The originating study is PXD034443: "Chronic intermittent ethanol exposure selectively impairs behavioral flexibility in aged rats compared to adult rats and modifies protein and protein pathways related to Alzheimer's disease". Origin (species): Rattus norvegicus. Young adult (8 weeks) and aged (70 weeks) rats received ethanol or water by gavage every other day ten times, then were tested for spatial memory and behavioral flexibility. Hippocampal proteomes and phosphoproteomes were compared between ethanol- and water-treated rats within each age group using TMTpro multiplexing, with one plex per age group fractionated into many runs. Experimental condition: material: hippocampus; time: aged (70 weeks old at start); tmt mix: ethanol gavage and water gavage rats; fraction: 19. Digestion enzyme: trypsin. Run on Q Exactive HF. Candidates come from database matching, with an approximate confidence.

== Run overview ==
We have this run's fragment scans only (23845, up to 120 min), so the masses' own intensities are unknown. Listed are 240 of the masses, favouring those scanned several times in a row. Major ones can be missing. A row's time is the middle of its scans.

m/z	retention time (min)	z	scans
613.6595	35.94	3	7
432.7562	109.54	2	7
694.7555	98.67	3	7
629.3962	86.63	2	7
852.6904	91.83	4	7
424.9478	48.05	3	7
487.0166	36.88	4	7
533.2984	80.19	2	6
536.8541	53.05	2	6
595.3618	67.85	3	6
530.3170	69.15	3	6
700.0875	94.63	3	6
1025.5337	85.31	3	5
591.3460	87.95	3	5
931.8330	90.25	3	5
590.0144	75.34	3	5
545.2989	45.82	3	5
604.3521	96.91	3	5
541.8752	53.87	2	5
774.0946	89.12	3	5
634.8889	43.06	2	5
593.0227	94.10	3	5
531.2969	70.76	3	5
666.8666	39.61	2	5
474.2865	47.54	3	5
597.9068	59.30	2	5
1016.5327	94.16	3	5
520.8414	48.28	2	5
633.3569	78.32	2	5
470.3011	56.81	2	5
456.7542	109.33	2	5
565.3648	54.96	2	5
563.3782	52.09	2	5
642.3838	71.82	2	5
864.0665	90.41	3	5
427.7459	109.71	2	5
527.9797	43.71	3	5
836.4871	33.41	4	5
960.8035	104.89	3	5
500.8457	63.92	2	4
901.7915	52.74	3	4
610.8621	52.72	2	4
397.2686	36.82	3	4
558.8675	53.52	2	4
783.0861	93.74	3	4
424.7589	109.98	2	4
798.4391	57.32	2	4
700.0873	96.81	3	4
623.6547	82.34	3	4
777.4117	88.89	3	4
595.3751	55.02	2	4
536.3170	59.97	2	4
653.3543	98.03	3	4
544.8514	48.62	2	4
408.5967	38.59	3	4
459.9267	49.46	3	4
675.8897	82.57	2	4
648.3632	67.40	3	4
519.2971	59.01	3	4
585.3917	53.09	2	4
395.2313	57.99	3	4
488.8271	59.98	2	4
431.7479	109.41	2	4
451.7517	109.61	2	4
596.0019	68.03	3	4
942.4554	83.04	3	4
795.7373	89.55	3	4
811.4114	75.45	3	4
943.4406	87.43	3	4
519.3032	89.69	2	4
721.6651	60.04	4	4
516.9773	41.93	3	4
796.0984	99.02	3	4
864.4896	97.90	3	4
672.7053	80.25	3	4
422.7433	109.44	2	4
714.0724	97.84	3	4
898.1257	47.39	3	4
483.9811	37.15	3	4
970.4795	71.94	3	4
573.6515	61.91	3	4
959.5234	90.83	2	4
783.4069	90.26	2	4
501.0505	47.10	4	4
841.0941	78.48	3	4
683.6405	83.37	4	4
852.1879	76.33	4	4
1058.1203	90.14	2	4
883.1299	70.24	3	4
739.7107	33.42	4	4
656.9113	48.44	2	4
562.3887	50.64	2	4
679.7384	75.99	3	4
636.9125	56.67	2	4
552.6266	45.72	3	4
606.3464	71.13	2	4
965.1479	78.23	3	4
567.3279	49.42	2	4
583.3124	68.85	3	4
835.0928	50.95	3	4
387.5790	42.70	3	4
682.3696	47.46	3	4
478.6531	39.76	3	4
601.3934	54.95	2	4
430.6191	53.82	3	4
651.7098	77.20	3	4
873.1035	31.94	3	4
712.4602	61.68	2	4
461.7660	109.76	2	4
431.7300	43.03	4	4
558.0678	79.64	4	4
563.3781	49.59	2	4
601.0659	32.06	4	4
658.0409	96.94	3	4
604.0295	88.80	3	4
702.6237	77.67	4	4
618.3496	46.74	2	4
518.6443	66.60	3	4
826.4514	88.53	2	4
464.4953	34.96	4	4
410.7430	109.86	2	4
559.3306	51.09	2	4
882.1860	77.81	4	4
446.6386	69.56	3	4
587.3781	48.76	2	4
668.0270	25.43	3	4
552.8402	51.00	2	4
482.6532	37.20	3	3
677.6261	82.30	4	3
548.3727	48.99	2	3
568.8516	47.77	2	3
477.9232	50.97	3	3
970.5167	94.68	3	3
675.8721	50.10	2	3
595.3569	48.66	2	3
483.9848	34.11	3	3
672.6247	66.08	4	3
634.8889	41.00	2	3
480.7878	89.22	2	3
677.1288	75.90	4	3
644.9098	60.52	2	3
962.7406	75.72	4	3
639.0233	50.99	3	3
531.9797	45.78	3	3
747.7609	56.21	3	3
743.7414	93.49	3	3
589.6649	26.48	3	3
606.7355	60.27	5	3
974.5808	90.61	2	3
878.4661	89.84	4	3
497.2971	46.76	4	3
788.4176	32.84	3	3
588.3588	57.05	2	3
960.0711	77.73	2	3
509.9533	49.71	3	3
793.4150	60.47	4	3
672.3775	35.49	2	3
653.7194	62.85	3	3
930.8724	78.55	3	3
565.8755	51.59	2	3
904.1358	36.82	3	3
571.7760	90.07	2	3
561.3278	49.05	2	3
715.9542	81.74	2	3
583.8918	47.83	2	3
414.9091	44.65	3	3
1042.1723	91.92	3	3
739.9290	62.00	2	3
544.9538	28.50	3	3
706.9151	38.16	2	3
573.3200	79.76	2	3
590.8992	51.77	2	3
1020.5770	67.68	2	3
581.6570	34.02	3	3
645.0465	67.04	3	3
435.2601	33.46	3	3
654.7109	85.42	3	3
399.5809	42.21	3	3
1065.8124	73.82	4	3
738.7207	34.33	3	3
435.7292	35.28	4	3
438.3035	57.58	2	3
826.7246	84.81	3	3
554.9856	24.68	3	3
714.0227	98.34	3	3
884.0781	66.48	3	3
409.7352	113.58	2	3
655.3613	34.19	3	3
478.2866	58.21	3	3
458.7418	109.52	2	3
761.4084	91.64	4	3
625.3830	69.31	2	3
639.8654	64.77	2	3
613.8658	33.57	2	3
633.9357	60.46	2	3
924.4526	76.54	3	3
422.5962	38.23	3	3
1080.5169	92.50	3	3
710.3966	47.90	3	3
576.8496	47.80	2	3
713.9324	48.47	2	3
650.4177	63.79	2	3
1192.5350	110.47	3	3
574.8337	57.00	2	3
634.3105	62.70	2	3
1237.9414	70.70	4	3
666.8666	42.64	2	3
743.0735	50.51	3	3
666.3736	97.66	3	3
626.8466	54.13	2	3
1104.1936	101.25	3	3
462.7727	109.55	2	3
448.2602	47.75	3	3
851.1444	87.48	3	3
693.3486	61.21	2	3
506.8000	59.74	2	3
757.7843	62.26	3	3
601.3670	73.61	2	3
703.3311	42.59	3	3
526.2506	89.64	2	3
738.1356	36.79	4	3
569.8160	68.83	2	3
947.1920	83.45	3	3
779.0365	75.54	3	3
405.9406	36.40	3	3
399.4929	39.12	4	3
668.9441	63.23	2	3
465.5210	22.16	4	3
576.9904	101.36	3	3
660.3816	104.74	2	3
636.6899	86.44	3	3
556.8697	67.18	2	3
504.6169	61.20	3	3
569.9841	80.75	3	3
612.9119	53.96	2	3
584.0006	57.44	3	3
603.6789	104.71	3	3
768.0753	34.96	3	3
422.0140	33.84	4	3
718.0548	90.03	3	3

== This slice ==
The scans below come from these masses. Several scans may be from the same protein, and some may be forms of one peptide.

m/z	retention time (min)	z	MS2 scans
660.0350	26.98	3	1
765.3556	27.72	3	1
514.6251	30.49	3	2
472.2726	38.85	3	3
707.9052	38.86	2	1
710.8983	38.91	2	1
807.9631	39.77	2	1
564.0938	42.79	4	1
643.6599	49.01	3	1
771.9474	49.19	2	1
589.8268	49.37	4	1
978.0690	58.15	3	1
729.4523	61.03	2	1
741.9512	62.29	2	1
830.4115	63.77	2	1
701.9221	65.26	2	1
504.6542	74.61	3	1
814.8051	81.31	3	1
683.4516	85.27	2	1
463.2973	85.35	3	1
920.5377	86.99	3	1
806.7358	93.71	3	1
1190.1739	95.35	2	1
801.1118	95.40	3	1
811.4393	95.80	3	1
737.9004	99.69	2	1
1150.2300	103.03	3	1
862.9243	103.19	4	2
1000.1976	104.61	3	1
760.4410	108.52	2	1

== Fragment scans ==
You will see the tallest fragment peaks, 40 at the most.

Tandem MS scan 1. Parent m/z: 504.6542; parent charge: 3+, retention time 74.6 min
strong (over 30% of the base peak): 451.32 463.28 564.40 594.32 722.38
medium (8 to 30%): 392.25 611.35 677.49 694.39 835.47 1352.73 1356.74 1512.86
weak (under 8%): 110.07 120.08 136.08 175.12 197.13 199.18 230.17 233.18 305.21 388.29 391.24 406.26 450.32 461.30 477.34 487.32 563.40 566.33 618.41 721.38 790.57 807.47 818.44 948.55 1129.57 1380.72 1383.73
Peptide: (tmtpro)-TGMQILLK(tmtpro), 99%
Matched peaks: y1 at 451.32 | y2 at 564.40 | y3 at 677.49 | y4 at 790.57 | b1 at 406.26 | b2 at 463.28 | b3 at 594.32 | b4 at 722.38 | b5 at 835.47 | b6 at 948.55 | b5-NH3 at 818.44 | a3 at 566.33 | a4 at 694.39 | a5 at 807.47 | intact tag at 305.21

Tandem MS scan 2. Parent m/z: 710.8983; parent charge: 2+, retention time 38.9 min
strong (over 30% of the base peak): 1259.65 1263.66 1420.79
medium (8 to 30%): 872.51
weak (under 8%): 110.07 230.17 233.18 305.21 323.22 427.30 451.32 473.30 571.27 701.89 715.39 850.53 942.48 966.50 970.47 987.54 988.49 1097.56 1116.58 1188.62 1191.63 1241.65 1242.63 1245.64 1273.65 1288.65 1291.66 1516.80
Peptide: (tmtpro)-EDGISAAK(tmtpro) plus a sodium ion in place of a proton (+21.982 Da), site not determined, 40%
Matched peaks: y1 at 451.32 | y6 at 850.53 | y7 at 987.54 | b2 at 571.27 | b7 at 970.47 | a7 at 942.48 | prec-H2O++ at 701.89 | prec at 1420.79 | intact tag at 305.21

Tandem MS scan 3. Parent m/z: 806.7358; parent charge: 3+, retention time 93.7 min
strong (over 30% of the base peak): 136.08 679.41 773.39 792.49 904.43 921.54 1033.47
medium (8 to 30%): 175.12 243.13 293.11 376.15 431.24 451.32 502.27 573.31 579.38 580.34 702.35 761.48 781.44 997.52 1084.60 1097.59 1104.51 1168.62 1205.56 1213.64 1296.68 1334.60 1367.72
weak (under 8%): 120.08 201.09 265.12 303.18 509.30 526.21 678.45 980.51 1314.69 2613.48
Peptide: (tmtpro)-GFAVLEYETAEMAEAAQQR, 99%
Matched peaks: y1 at 175.12 | y2 at 303.18 | y3 at 431.24 | y4 at 502.27 | y5 at 573.31 | y6 at 702.35 | y7 at 773.39 | y8 at 904.43 | y9 at 1033.47 | y10 at 1104.51 | y11 at 1205.56 | y12 at 1334.60 | b2 at 509.30 | b3 at 580.34 | b4 at 679.41 | b5 at 792.49 | b6 at 921.54 | b7 at 1084.60 | b8 at 1213.64 | b9 at 1314.69 | b9-H2O at 1296.68 | b10-H2O at 1367.72 | internal AE at 201.09 | internal LE at 243.13 | internal EY-CO at 265.12 | internal EY at 293.11 | imm. F at 120.08 | imm. Y at 136.08

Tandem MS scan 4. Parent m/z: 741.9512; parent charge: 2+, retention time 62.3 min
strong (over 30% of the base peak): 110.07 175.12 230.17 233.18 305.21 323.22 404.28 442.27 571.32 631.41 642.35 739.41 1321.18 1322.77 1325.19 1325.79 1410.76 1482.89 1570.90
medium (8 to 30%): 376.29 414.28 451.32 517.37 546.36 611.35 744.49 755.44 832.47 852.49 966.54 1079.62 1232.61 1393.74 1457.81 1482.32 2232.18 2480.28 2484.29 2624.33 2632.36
Peptide: (tmtpro)-VLNIGAC(cam)K(tmtpro), 99%
Matched peaks: y1 at 451.32 | y2 at 611.35 | y4 at 739.41 | y5 at 852.49 | y6 at 966.54 | y7 at 1079.62 | b1 at 404.28 | b2 at 517.37 | b3 at 631.41 | b4 at 744.49 | a1 at 376.29 | prec at 1482.89 | intact tag at 305.21

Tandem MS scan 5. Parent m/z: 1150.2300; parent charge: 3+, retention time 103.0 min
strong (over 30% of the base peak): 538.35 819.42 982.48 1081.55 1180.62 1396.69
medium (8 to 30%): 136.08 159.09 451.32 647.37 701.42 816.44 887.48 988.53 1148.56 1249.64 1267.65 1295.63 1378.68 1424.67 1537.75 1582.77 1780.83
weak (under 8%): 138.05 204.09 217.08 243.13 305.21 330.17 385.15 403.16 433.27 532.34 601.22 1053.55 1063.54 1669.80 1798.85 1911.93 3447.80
Peptide: (tmtpro)-QVDGDYVVSEWSEIIEFC(cam)TADYSK(tmtpro), 99%
Matched peaks: y1 at 451.32 | y2 at 538.35 | y3 at 701.42 | y4 at 816.44 | y5 at 887.48 | y6 at 988.53 | y7 at 1148.56 | y8 at 1295.63 | y9 at 1424.67 | y10 at 1537.75 | b1 at 433.27 | b2 at 532.34 | b3 at 647.37 | b5 at 819.42 | b6 at 982.48 | b7 at 1081.55 | b8 at 1180.62 | b9 at 1267.65 | b10 at 1396.69 | b11 at 1582.77 | b12 at 1669.80 | b13 at 1798.85 | b14 at 1911.93 | b7-H2O at 1063.54 | b9-H2O at 1249.64 | b10-H2O at 1378.68 | b13-H2O at 1780.83 | a7 at 1053.55 | internal SE at 217.08 | internal EI at 243.13 | internal SEI at 330.17 | internal SEW-H2O at 385.15 | internal SEW at 403.16 | imm. Y at 136.08 | imm. W at 159.09 | intact tag at 305.21

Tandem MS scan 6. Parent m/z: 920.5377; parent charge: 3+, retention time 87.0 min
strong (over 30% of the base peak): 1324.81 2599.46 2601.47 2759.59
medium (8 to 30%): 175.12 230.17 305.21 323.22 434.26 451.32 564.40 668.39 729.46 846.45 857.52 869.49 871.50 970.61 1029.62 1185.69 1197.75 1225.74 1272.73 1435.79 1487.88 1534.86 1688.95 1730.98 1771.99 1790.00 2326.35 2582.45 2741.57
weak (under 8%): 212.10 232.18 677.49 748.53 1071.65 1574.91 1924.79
Peptide: (tmtpro)-Q(deam)YK(tmtpro)PVVYSNTIQSLAAIVR, 99%
Matched peaks: y1 at 175.12 | y7 at 729.46 | y8 at 857.52 | y9 at 970.61 | y10 at 1071.65 | y11 at 1185.69 | y12 at 1272.73 | y13 at 1435.79 | y14 at 1534.86 | y16 at 1730.98 | y18 at 2326.35 | b1 at 434.26 | b3 at 1029.62 | b5 at 1225.74 | b6 at 1324.81 | b7 at 1487.88 | b8 at 1574.91 | b9 at 1688.95 | b10 at 1790.00 | b10-H2O at 1771.99 | a5 at 1197.75 | prec at 2759.59 | intact tag at 305.21

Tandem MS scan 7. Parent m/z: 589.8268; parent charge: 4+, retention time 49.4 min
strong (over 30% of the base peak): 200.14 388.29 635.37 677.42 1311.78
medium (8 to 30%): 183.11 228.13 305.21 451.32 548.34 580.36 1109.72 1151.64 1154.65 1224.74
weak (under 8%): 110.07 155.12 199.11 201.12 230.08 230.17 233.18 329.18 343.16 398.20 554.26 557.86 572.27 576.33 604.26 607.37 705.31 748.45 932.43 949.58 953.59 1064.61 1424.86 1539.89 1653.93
Peptide: NLTSSSLNDISDK(tmtpro)PEK(tmtpro), 99%
Matched peaks: y1 at 451.32 | y2 at 580.36 | y3 at 677.42 | y4 at 1109.72 | y5 at 1224.74 | y6 at 1311.78 | y7 at 1424.86 | y8 at 1539.89 | y9 at 1653.93 | b2 at 228.13 | b3 at 329.18 | b9 at 932.43 | b4-H2O at 398.20 | b6-H2O at 572.27 | a2 at 200.14 | internal SL-H2O at 183.11 | internal SL at 201.12 | internal ND at 230.08 | internal LND at 343.16 | internal DK(tmtpro) at 548.34 | internal SDK(tmtpro) at 635.37 | internal ISDK(tmtpro) at 748.45 | intact tag at 305.21

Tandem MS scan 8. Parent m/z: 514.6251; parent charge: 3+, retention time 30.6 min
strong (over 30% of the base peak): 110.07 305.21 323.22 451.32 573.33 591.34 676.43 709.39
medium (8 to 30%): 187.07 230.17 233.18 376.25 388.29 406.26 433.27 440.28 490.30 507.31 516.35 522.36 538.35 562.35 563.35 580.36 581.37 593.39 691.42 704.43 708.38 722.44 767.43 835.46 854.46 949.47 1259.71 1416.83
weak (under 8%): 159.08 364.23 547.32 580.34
Peptide: unassigned

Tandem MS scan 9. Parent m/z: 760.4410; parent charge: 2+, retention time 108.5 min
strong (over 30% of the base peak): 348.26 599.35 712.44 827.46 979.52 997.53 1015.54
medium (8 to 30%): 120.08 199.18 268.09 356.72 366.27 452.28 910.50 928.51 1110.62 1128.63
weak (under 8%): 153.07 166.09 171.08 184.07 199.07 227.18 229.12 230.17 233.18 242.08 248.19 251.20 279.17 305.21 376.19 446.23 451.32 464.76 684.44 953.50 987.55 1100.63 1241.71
Peptide: (tmtpro)-FFIDTSIILF, 99%
Matched peaks: y1 at 166.09 | y2 at 279.17 | b1 at 452.28 | b2 at 599.35 | b3 at 712.44 | b4 at 827.46 | b5 at 928.51 | b6 at 1015.54 | b7 at 1128.63 | b8 at 1241.71 | b5-H2O at 910.50 | b6-H2O at 997.53 | b7-H2O at 1110.62 | a3 at 684.44 | a6 at 987.55 | a7 at 1100.63 | internal II-CO at 199.18 | internal II at 227.18 | internal ID at 229.12 | internal FID at 376.19 | imm. F at 120.08 | intact tag at 305.21

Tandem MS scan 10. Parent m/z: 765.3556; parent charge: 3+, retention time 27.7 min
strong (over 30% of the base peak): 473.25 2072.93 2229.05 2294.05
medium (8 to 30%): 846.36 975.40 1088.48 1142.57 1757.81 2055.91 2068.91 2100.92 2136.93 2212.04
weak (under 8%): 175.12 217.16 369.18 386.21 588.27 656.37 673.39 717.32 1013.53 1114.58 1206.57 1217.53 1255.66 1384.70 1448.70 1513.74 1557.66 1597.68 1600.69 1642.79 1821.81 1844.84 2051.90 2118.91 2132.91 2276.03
Peptide: (tmtpro)-RM(ox)EPNEELEEEDSPGGR, 99%
Matched peaks: y1 at 175.12 | y4 at 386.21 | y5 at 473.25 | y6 at 588.27 | y7 at 717.32 | y8 at 846.36 | y9 at 975.40 | y10 at 1088.48 | y11 at 1217.53 | y14 at 1557.66 | b7 at 1206.57 | b9 at 1448.70 | b12 at 1821.81 | y4-NH3 at 369.18 | b3-CH4SO at 673.39 | b6-CH4SO at 1013.53 | b7-CH4SO at 1142.57 | b8-CH4SO at 1255.66 | b9-CH4SO at 1384.70 | b10-CH4SO at 1513.74 | b11-CH4SO at 1642.79 | b12-CH4SO at 1757.81 | b13-CH4SO at 1844.84 | prec at 2294.05

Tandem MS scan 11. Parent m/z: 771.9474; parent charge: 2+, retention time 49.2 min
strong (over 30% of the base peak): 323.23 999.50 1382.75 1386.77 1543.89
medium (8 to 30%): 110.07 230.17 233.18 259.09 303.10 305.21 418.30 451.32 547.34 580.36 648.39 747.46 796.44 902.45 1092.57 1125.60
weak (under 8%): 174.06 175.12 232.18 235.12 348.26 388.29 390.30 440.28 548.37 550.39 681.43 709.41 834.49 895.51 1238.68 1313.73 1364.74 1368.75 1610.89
Peptide: (tmtpro)-LETVSEEK(tmtpro), 99%
Matched peaks: y1 at 451.32 | y2 at 580.36 | y3 at 709.41 | y4 at 796.44 | y5 at 895.51 | y7 at 1125.60 | b1 at 418.30 | b2 at 547.34 | b3 at 648.39 | b4 at 747.46 | b5 at 834.49 | b7 at 1092.57 | a1 at 390.30 | intact tag at 305.21

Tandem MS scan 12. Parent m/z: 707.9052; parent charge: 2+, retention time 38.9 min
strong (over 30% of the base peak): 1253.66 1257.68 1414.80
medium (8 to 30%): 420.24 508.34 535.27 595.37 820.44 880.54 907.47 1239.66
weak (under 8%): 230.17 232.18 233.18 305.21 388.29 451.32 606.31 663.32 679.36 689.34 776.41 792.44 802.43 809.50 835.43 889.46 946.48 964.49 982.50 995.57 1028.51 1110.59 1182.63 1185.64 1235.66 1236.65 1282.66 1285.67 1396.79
Peptide: (tmtpro)-DDATLSGK(tmtpro), 99%
Matched peaks: y1 at 451.32 | y2 at 508.34 | y3 at 595.37 | y5 at 809.50 | y6 at 880.54 | y7 at 995.57 | b1 at 420.24 | b2 at 535.27 | b3 at 606.31 | b5 at 820.44 | b6 at 907.47 | b7 at 964.49 | b4-H2O at 689.34 | b5-H2O at 802.43 | b6-H2O at 889.46 | b7-H2O at 946.48 | a5 at 792.44 | prec at 1414.80 | intact tag at 305.21

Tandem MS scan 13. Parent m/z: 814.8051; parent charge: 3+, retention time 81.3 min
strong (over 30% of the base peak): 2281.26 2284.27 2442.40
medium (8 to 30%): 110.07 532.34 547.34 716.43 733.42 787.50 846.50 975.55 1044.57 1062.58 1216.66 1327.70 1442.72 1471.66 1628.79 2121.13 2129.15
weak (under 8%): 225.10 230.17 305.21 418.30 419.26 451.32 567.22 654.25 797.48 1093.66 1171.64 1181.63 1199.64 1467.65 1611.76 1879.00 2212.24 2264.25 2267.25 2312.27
Peptide: (tmtpro)-SQC(cam)LSTLVRPVFGELK(tmtpro), 60%
Matched peaks: y1 at 451.32 | y7 at 1093.66 | y7++ at 547.34 | b14 at 1879.00 | prec at 2442.40 | intact tag at 305.21

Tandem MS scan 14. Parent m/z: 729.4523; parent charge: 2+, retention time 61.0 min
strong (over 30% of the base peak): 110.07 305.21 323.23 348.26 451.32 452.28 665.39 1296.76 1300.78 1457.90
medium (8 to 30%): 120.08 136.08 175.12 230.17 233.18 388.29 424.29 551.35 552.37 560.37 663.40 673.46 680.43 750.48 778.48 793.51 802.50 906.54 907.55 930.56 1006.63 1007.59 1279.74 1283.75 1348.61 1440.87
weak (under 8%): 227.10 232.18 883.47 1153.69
Peptide: (tmtpro)-FVNIQTK(tmtpro), 99%
Matched peaks: y1 at 451.32 | y2 at 552.37 | y3 at 680.43 | y4 at 793.51 | y5 at 907.55 | y6 at 1006.63 | b1 at 452.28 | b2 at 551.35 | b3 at 665.39 | b4 at 778.48 | b5 at 906.54 | b6 at 1007.59 | y3-NH3 at 663.40 | a1 at 424.29 | a4 at 750.48 | prec at 1457.90 | imm. F at 120.08 | intact tag at 305.21

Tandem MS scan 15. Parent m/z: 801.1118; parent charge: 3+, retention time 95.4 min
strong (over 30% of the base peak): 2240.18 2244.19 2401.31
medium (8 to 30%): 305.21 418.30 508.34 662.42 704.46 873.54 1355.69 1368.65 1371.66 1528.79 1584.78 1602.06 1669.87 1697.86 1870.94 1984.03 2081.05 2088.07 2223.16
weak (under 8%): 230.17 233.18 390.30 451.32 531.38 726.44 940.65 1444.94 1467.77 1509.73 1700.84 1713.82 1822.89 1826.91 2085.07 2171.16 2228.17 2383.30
Peptide: no reliable match

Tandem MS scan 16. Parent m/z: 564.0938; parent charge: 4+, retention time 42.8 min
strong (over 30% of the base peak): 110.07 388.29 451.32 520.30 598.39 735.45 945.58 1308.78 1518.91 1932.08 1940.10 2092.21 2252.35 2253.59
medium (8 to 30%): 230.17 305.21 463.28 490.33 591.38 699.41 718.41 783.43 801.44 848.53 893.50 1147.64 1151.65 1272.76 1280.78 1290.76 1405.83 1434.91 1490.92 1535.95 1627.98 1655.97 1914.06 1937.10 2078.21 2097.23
Peptide: (tmtpro)-GTGPTTGK(tmtpro)PLHFK(tmtpro), 99%
Matched peaks: y1 at 451.32 | y2 at 598.39 | y3 at 735.45 | y4 at 848.53 | y5 at 945.58 | y7 at 1434.91 | y8 at 1535.95 | b2 at 463.28 | b3 at 520.30 | b5 at 718.41 | b8 at 1308.78 | b9 at 1405.83 | b10 at 1518.91 | b11 at 1655.97 | b6-H2O at 801.44 | b8-H2O at 1290.76 | a8 at 1280.78 | a10 at 1490.92 | a11 at 1627.98 | internal GK(tmtpro) at 490.33 | internal TGK(tmtpro) at 591.38 | imm. H at 110.07 | intact tag at 305.21

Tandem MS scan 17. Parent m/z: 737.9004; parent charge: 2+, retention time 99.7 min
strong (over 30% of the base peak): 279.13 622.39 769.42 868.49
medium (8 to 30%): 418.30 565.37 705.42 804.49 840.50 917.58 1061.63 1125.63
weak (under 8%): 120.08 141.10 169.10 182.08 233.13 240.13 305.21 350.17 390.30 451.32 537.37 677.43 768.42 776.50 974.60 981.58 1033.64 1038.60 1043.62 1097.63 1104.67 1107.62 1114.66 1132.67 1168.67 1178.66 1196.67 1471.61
Peptide: (tmtpro)-LFGM(ox)VLGSAPY, 99%
Matched peaks: y1 at 182.08 | y2 at 279.13 | y3 at 350.17 | b1 at 418.30 | b2 at 565.37 | b3 at 622.39 | b4 at 769.42 | b5 at 868.49 | b6 at 981.58 | b7 at 1038.60 | b8 at 1125.63 | b9 at 1196.67 | b4-CH4SO at 705.42 | b5-CH4SO at 804.49 | b6-CH4SO at 917.58 | b7-CH4SO at 974.60 | b8-CH4SO at 1061.63 | b8-H2O at 1107.62 | b9-CH4SO at 1132.67 | b9-H2O at 1178.66 | a1 at 390.30 | a2 at 537.37 | a5 at 840.50 | a8 at 1097.63 | a9 at 1168.67 | internal AP-CO at 141.10 | internal AP at 169.10 | imm. F at 120.08 | intact tag at 305.21

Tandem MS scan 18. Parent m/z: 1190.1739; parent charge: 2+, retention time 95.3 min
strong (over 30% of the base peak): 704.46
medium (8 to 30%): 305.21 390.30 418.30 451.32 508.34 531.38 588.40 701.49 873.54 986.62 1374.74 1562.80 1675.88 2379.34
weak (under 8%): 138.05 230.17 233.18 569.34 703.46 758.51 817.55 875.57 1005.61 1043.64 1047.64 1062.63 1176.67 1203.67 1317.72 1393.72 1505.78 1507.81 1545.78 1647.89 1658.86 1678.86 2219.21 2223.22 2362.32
Peptide: (tmtpro)-ILGLGDLGC(cam)NGMGIPVGK(tmtpro), 99%
Matched peaks: y1 at 451.32 | y2 at 508.34 | y4 at 704.46 | y5 at 817.55 | y7 at 1005.61 | y8 at 1062.63 | y9 at 1176.67 | y11 at 1393.72 | y14 at 1678.86 | b1 at 418.30 | b2 at 531.38 | b3 at 588.40 | b4 at 701.49 | b5 at 758.51 | b6 at 873.54 | b7 at 986.62 | b8 at 1043.64 | b9 at 1203.67 | b10 at 1317.72 | b11 at 1374.74 | b12 at 1505.78 | b13 at 1562.80 | b14 at 1675.88 | b13-NH3 at 1545.78 | b14-NH3 at 1658.86 | a1 at 390.30 | a14 at 1647.89 | prec at 2379.34 | intact tag at 305.21

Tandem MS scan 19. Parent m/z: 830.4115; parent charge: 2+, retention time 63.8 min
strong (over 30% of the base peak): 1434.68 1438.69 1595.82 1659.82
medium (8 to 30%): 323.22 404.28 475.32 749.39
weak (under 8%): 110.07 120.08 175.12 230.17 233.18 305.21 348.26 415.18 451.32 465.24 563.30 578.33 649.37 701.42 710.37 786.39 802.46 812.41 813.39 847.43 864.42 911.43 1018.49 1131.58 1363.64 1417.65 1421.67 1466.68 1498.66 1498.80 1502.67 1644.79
Peptide: (tmtpro)-C(cam)LAM(ox)DVQAFER, 90%
Matched peaks: y1 at 175.12 | y6 at 749.39 | y7 at 864.42 | b1 at 465.24 | b2 at 578.33 | b3 at 649.37 | b5 at 911.43 | y9-CH4SO at 1018.49 | y10-CH4SO at 1131.58 | b5-CH4SO at 847.43 | prec at 1659.82 | imm. F at 120.08 | intact tag at 305.21

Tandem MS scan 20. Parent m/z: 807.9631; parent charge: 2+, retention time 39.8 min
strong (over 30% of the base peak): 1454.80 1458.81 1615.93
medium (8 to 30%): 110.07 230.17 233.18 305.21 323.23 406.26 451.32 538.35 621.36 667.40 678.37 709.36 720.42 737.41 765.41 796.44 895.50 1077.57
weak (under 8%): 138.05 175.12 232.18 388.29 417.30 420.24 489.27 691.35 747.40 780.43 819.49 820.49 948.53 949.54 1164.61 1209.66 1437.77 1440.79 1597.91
Peptide: (tmtpro)-TTNVVEESK(tmtpro), 99%
Matched peaks: y1 at 451.32 | y2 at 538.35 | y3 at 667.40 | y4 at 796.44 | y5 at 895.50 | y8 at 1209.66 | b1 at 406.26 | b3 at 621.36 | b4 at 720.42 | b5 at 819.49 | b6 at 948.53 | b7 at 1077.57 | b8 at 1164.61 | intact tag at 305.21 | b6 13C at 949.54

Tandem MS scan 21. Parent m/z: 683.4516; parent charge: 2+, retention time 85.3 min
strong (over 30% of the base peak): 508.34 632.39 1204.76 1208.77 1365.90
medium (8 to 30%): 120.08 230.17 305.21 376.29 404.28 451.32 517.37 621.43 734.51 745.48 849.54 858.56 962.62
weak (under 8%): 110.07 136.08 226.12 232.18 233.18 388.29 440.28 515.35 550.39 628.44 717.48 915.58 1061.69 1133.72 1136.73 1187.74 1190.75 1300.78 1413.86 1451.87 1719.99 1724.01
Peptide: (tmtpro)-VLDILGK(tmtpro), 99%
Matched peaks: y1 at 451.32 | y2 at 508.34 | y3 at 621.43 | y4 at 734.51 | y5 at 849.54 | y6 at 962.62 | b1 at 404.28 | b2 at 517.37 | b3 at 632.39 | b4 at 745.48 | b5 at 858.56 | b6 at 915.58 | y4-NH3 at 717.48 | a1 at 376.29 | prec at 1365.90 | intact tag at 305.21

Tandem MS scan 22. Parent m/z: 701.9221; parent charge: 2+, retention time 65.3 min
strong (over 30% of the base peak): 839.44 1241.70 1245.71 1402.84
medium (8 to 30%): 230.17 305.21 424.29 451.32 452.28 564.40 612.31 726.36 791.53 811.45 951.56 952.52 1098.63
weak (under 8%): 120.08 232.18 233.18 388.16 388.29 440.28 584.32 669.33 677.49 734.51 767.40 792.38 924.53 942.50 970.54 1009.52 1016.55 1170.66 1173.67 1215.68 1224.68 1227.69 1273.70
Peptide: (tmtpro)-FC(cam)GGLIK(tmtpro), 99%
Matched peaks: y1 at 451.32 | y2 at 564.40 | y3 at 677.49 | y4 at 734.51 | y5 at 791.53 | y6 at 951.56 | b1 at 452.28 | b2 at 612.31 | b3 at 669.33 | b4 at 726.36 | b5 at 839.44 | b6 at 952.52 | a1 at 424.29 | a2 at 584.32 | a5 at 811.45 | a6 at 924.53 | prec at 1402.84 | internal C(cam)GGL at 388.16 | imm. F at 120.08 | intact tag at 305.21

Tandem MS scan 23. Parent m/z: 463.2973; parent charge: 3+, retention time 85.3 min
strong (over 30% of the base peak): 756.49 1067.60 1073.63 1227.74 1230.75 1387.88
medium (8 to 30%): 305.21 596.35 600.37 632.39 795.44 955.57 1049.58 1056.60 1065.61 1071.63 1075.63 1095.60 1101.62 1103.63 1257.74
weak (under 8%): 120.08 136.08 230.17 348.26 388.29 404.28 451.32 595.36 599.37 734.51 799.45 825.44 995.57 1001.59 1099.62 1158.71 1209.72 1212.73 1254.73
Peptide: (tmtpro)-VLDILGK(tmtpro) with a sodium ion in place of a proton (+21.982 Da) (unlocalised), 20%; else (tmtpro)-VLPEPPK(tmtpro), 10%
Another sequence also explains some of the peaks.
Matched peaks (top candidate): y1 at 451.32 | y4 at 734.51 | b1 at 404.28 | prec at 1387.88 | intact tag at 305.21

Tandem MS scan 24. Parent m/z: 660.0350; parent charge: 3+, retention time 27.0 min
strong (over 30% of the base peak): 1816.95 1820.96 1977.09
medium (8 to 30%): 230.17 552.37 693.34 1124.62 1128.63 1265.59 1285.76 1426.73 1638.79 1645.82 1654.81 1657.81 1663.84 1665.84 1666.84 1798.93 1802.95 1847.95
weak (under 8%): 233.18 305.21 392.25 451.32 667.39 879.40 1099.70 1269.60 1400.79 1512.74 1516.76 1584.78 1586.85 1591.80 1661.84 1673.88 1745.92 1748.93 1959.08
Peptide: (tmtpro)-SGEDGEK(tmtpro)DTK(tmtpro), 90%
Matched peaks: y1 at 451.32 | y2 at 552.37 | y3 at 667.39 | y4 at 1099.70 | y6 at 1285.76 | y7 at 1400.79 | y9 at 1586.85 | b1 at 392.25 | b4 at 693.34 | b6 at 879.40 | b8 at 1426.73 | intact tag at 305.21

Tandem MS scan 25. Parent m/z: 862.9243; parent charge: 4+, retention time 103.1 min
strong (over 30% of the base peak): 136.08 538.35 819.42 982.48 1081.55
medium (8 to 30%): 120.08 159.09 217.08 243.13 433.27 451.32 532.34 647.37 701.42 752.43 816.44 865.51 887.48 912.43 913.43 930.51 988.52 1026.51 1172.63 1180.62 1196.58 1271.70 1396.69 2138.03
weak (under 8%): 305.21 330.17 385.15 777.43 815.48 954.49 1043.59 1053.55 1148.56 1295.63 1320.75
The same neutral mass as scan 5, in a different charge state and at about the same time. Shared peaks include scan 5's y1, y2, y3, y4, y5, y6, y7 and y8.
Peptide: (tmtpro)-QVDGDYVVSEWSEIIEFC(cam)TADYSK(tmtpro), 99%
Matched peaks: y1 at 451.32 | y2 at 538.35 | y3 at 701.42 | y4 at 816.44 | y5 at 887.48 | y6 at 988.52 | y7 at 1148.56 | y8 at 1295.63 | b1 at 433.27 | b2 at 532.34 | b3 at 647.37 | b5 at 819.42 | b6 at 982.48 | b7 at 1081.55 | b8 at 1180.62 | b10 at 1396.69 | a6 at 954.49 | a7 at 1053.55 | internal SE at 217.08 | internal EI at 243.13 | internal SEI at 330.17 | imm. F at 120.08 | imm. Y at 136.08 | imm. W at 159.09 | intact tag at 305.21

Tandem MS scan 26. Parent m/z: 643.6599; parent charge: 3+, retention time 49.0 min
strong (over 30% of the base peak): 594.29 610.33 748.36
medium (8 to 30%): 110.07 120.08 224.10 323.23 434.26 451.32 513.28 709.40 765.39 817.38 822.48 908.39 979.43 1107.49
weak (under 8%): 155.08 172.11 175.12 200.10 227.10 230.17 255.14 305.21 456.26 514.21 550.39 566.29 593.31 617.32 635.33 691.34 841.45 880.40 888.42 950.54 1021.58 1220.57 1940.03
Peptide: (tmtpro)-EC(cam)PGC(cam)AQLVPGPSPR, 99%
Matched peaks: y1 at 175.12 | y4 at 456.26 | y5 at 513.28 | y6 at 610.33 | y7 at 709.40 | y8 at 822.48 | y9 at 950.54 | y10 at 1021.58 | b1 at 434.26 | b2 at 594.29 | b3 at 691.34 | b4 at 748.36 | b5 at 908.39 | b6 at 979.43 | b7 at 1107.49 | b8 at 1220.57 | y2-NH3 at 255.14 | y6-NH3 at 593.31 | a2 at 566.29 | a5 at 880.40 | internal PG at 155.08 | internal AQ-CO at 172.11 | internal AQ at 200.10 | internal PGC(cam)AQ at 514.21 | intact tag at 305.21

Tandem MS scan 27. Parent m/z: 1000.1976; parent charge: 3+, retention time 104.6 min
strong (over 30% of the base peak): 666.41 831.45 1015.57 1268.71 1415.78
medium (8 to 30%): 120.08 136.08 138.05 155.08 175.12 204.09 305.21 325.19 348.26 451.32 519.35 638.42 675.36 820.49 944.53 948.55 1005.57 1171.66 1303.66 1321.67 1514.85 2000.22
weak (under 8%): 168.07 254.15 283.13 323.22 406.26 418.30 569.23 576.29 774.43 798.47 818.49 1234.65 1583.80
Peptide: (tmtpro)-TLFPGQGNN(deam)SYVFPGVALGVVAC(cam)GLR, 70%; else (tmtpro)-TLFPGQGN(deam)NSYVFPGVALGVVAC(cam)GLR, 30%
Localization is not certain.
Matched peaks (top candidate): y1 at 175.12 | y5 at 576.29 | y6 at 675.36 | y7 at 774.43 | y8 at 831.45 | y9 at 944.53 | y10 at 1015.57 | y12 at 1171.66 | y13 at 1268.71 | y14 at 1415.78 | y15 at 1514.85 | b1 at 406.26 | b2 at 519.35 | b3 at 666.41 | b5 at 820.49 | b6 at 948.55 | b7 at 1005.57 | b9 at 1234.65 | b10 at 1321.67 | b12 at 1583.80 | b10-H2O at 1303.66 | a3 at 638.42 | internal PG at 155.08 | internal PGV at 254.15 | internal PGVA at 325.19 | internal PGQGNN(deam) at 569.23 | imm. F at 120.08 | imm. Y at 136.08 | intact tag at 305.21

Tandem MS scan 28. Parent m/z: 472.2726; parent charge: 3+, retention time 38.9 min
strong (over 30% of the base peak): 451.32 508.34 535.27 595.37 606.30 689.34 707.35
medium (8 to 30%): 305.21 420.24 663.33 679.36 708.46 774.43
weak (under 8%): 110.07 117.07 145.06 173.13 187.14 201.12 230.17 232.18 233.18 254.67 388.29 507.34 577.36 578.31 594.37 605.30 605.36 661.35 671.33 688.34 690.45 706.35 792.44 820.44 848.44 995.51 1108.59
The same neutral mass as scan 12, in a different charge state and at about the same time. Shared peaks include that scan's b1, b2, b3, b5, y1, y2 and y3.
Peptide: (tmtpro)-DDATLSGK(tmtpro), 99%
Matched peaks: y1 at 451.32 | y2 at 508.34 | y2++ at 254.67 | y3 at 595.37 | y4 at 708.46 | b1 at 420.24 | b2 at 535.27 | b3 at 606.30 | b4 at 707.35 | b5 at 820.44 | y3-H2O at 577.36 | y4-H2O at 690.45 | b4-H2O at 689.34 | a3 at 578.31 | a4 at 679.36 | a5 at 792.44 | internal SG-CO at 117.07 | internal SG at 145.06 | internal LS-CO at 173.13 | internal LS at 201.12 | intact tag at 305.21

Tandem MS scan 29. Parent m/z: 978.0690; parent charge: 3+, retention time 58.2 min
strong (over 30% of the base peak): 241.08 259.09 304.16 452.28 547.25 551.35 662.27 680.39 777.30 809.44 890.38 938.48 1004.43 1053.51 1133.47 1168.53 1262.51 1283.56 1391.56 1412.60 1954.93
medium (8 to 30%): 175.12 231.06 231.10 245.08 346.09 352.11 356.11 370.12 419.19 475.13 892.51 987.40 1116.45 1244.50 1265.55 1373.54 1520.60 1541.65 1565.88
Peptide: (tmtpro)-FVEEEDDDEEEEENLDDQDER, 99%
Matched peaks: y1 at 175.12 | y2 at 304.16 | y3 at 419.19 | y4 at 547.25 | y5 at 662.27 | y6 at 777.30 | y7 at 890.38 | y8 at 1004.43 | y9 at 1133.47 | y10 at 1262.51 | y11 at 1391.56 | y12 at 1520.60 | b1 at 452.28 | b2 at 551.35 | b3 at 680.39 | b4 at 809.44 | b5 at 938.48 | b6 at 1053.51 | b7 at 1168.53 | b8 at 1283.56 | b9 at 1412.60 | b10 at 1541.65 | y8-NH3 at 987.40 | y9-NH3 at 1116.45 | y10-H2O at 1244.50 | y11-H2O at 1373.54 | b8-H2O at 1265.55 | internal DD at 231.06 | internal EE-CO at 231.10 | internal EE-H2O at 241.08 | internal ED at 245.08 | internal EE at 259.09 | internal DDD at 346.09 | internal EDDD at 475.13

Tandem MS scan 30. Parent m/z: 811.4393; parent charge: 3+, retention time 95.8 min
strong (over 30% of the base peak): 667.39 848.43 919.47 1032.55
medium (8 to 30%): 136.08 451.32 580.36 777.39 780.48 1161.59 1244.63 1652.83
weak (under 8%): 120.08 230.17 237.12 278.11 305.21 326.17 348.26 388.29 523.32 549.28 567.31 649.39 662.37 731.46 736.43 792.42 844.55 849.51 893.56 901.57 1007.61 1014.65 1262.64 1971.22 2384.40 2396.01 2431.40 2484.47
Peptide: (tmtpro)-EDIDAAIETYNLLSEK(tmtpro), 99%
Matched peaks: y1 at 451.32 | y2 at 580.36 | y3 at 667.39 | y4 at 780.48 | y5 at 893.56 | y6 at 1007.61 | b2 at 549.28 | b3 at 662.37 | b4 at 777.39 | b5 at 848.43 | b6 at 919.47 | b7 at 1032.55 | b8 at 1161.59 | b9 at 1262.64 | b12 at 1652.83 | y3-H2O at 649.39 | b9-H2O at 1244.63 | internal YN at 278.11 | imm. Y at 136.08 | intact tag at 305.21

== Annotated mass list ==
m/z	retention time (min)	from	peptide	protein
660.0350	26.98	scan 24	(tmtpro)-SGEDGEK(tmtpro)DTK(tmtpro)	Matr3
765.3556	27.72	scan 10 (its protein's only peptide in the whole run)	(tmtpro)-RM(ox)EPNEELEEEDSPGGR	Bles03 (rests on one peptide)
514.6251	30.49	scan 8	not assigned	-
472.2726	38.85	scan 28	(tmtpro)-DDATLSGK(tmtpro)	Pdap1
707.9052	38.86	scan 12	(tmtpro)-DDATLSGK(tmtpro)	Pdap1
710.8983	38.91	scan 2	(tmtpro)-EDGISAAK(tmtpro), carrying a sodium ion in place of a proton (+21.982 Da) at an undetermined site (only a guess)	Gnao1, if the peptide is right
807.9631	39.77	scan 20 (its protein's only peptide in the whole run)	(tmtpro)-TTNVVEESK(tmtpro)	Hmgn5 (rests on one peptide)
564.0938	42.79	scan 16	(tmtpro)-GTGPTTGK(tmtpro)PLHFK(tmtpro)	Ppid
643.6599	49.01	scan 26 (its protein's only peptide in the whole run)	(tmtpro)-EC(cam)PGC(cam)AQLVPGPSPR	Nsmf (rests on one peptide)
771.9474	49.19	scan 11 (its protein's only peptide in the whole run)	(tmtpro)-LETVSEEK(tmtpro)	Ogfod2 (rests on one peptide)
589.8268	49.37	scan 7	NLTSSSLNDISDK(tmtpro)PEK(tmtpro)	Slc4a4
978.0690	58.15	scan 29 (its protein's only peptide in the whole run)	(tmtpro)-FVEEEDDDEEEEENLDDQDER	RCG33799 (A6HH23) (rests on one peptide)
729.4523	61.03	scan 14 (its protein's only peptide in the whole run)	(tmtpro)-FVNIQTK(tmtpro)	Garem1 (rests on one peptide)
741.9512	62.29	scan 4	(tmtpro)-VLNIGAC(cam)K(tmtpro)	Ppid
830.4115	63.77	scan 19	(tmtpro)-C(cam)LAM(ox)DVQAFER	Prkar2b
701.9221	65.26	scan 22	(tmtpro)-FC(cam)GGLIK(tmtpro)	Slc4a4
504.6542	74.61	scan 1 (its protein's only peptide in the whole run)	(tmtpro)-TGMQILLK(tmtpro)	Cluh (rests on one peptide)
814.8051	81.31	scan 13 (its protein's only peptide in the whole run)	(tmtpro)-SQC(cam)LSTLVRPVFGELK(tmtpro) (uncertain)	Stk25, if the peptide is right (rests on one peptide)
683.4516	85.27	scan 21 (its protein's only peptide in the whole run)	(tmtpro)-VLDILGK(tmtpro)	Nampt (rests on one peptide)
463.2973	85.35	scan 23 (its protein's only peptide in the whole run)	(tmtpro)-VLDILGK(tmtpro) and a sodium ion in place of a proton (+21.982 Da), position not fixed by the fragments (only a guess)	Nampt, if the peptide is right (rests on one peptide)
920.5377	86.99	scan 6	(tmtpro)-Q(deam)YK(tmtpro)PVVYSNTIQSLAAIVR	Gnao1
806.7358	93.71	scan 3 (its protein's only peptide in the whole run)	(tmtpro)-GFAVLEYETAEMAEAAQQR	Raver1 (rests on one peptide)
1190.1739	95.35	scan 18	(tmtpro)-ILGLGDLGC(cam)NGMGIPVGK(tmtpro)	Me1
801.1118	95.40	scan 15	not assigned	-
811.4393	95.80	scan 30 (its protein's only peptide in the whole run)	(tmtpro)-EDIDAAIETYNLLSEK(tmtpro)	Rrm1 (rests on one peptide)
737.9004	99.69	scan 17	(tmtpro)-LFGM(ox)VLGSAPY	Immt
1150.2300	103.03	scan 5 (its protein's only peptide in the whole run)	(tmtpro)-QVDGDYVVSEWSEIIEFC(cam)TADYSK(tmtpro)	Phyhipl (rests on one peptide)
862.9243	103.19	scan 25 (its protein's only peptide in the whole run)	(tmtpro)-QVDGDYVVSEWSEIIEFC(cam)TADYSK(tmtpro)	Phyhipl (rests on one peptide)
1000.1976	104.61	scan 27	(tmtpro)-TLFPGQGNN(deam)SYVFPGVALGVVAC(cam)GLR (site uncertain)	Me1
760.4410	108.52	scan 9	(tmtpro)-FFIDTSIILF	Gnao1

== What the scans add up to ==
- Scans 4 and 16: 2 peptides of Peptidyl-prolyl cis-trans isomerase D (Ppid, Q6DGG0). These scans cover residues 57-69 and 276-283 of its 370 residues.
- Scans 6 and 9: 2 peptides of Guanine nucleotide-binding protein G(o) subunit alpha (Gnao1, P59215). These scans cover residues 68-86 and 259-268 of its 354 residues. Scan 2 may belong here too.
- Scans 7 and 22: 2 peptides of Electrogenic sodium bicarbonate cotransporter 1 (Slc4a4, Q9JI66). These scans cover residues 252-267 and 442-448 of its 1079 residues.
- Scans 18 and 27: 2 peptides of NADP-dependent malic enzyme (Me1, P13697). These scans cover residues 156-173 and 446-471 of its 572 residues.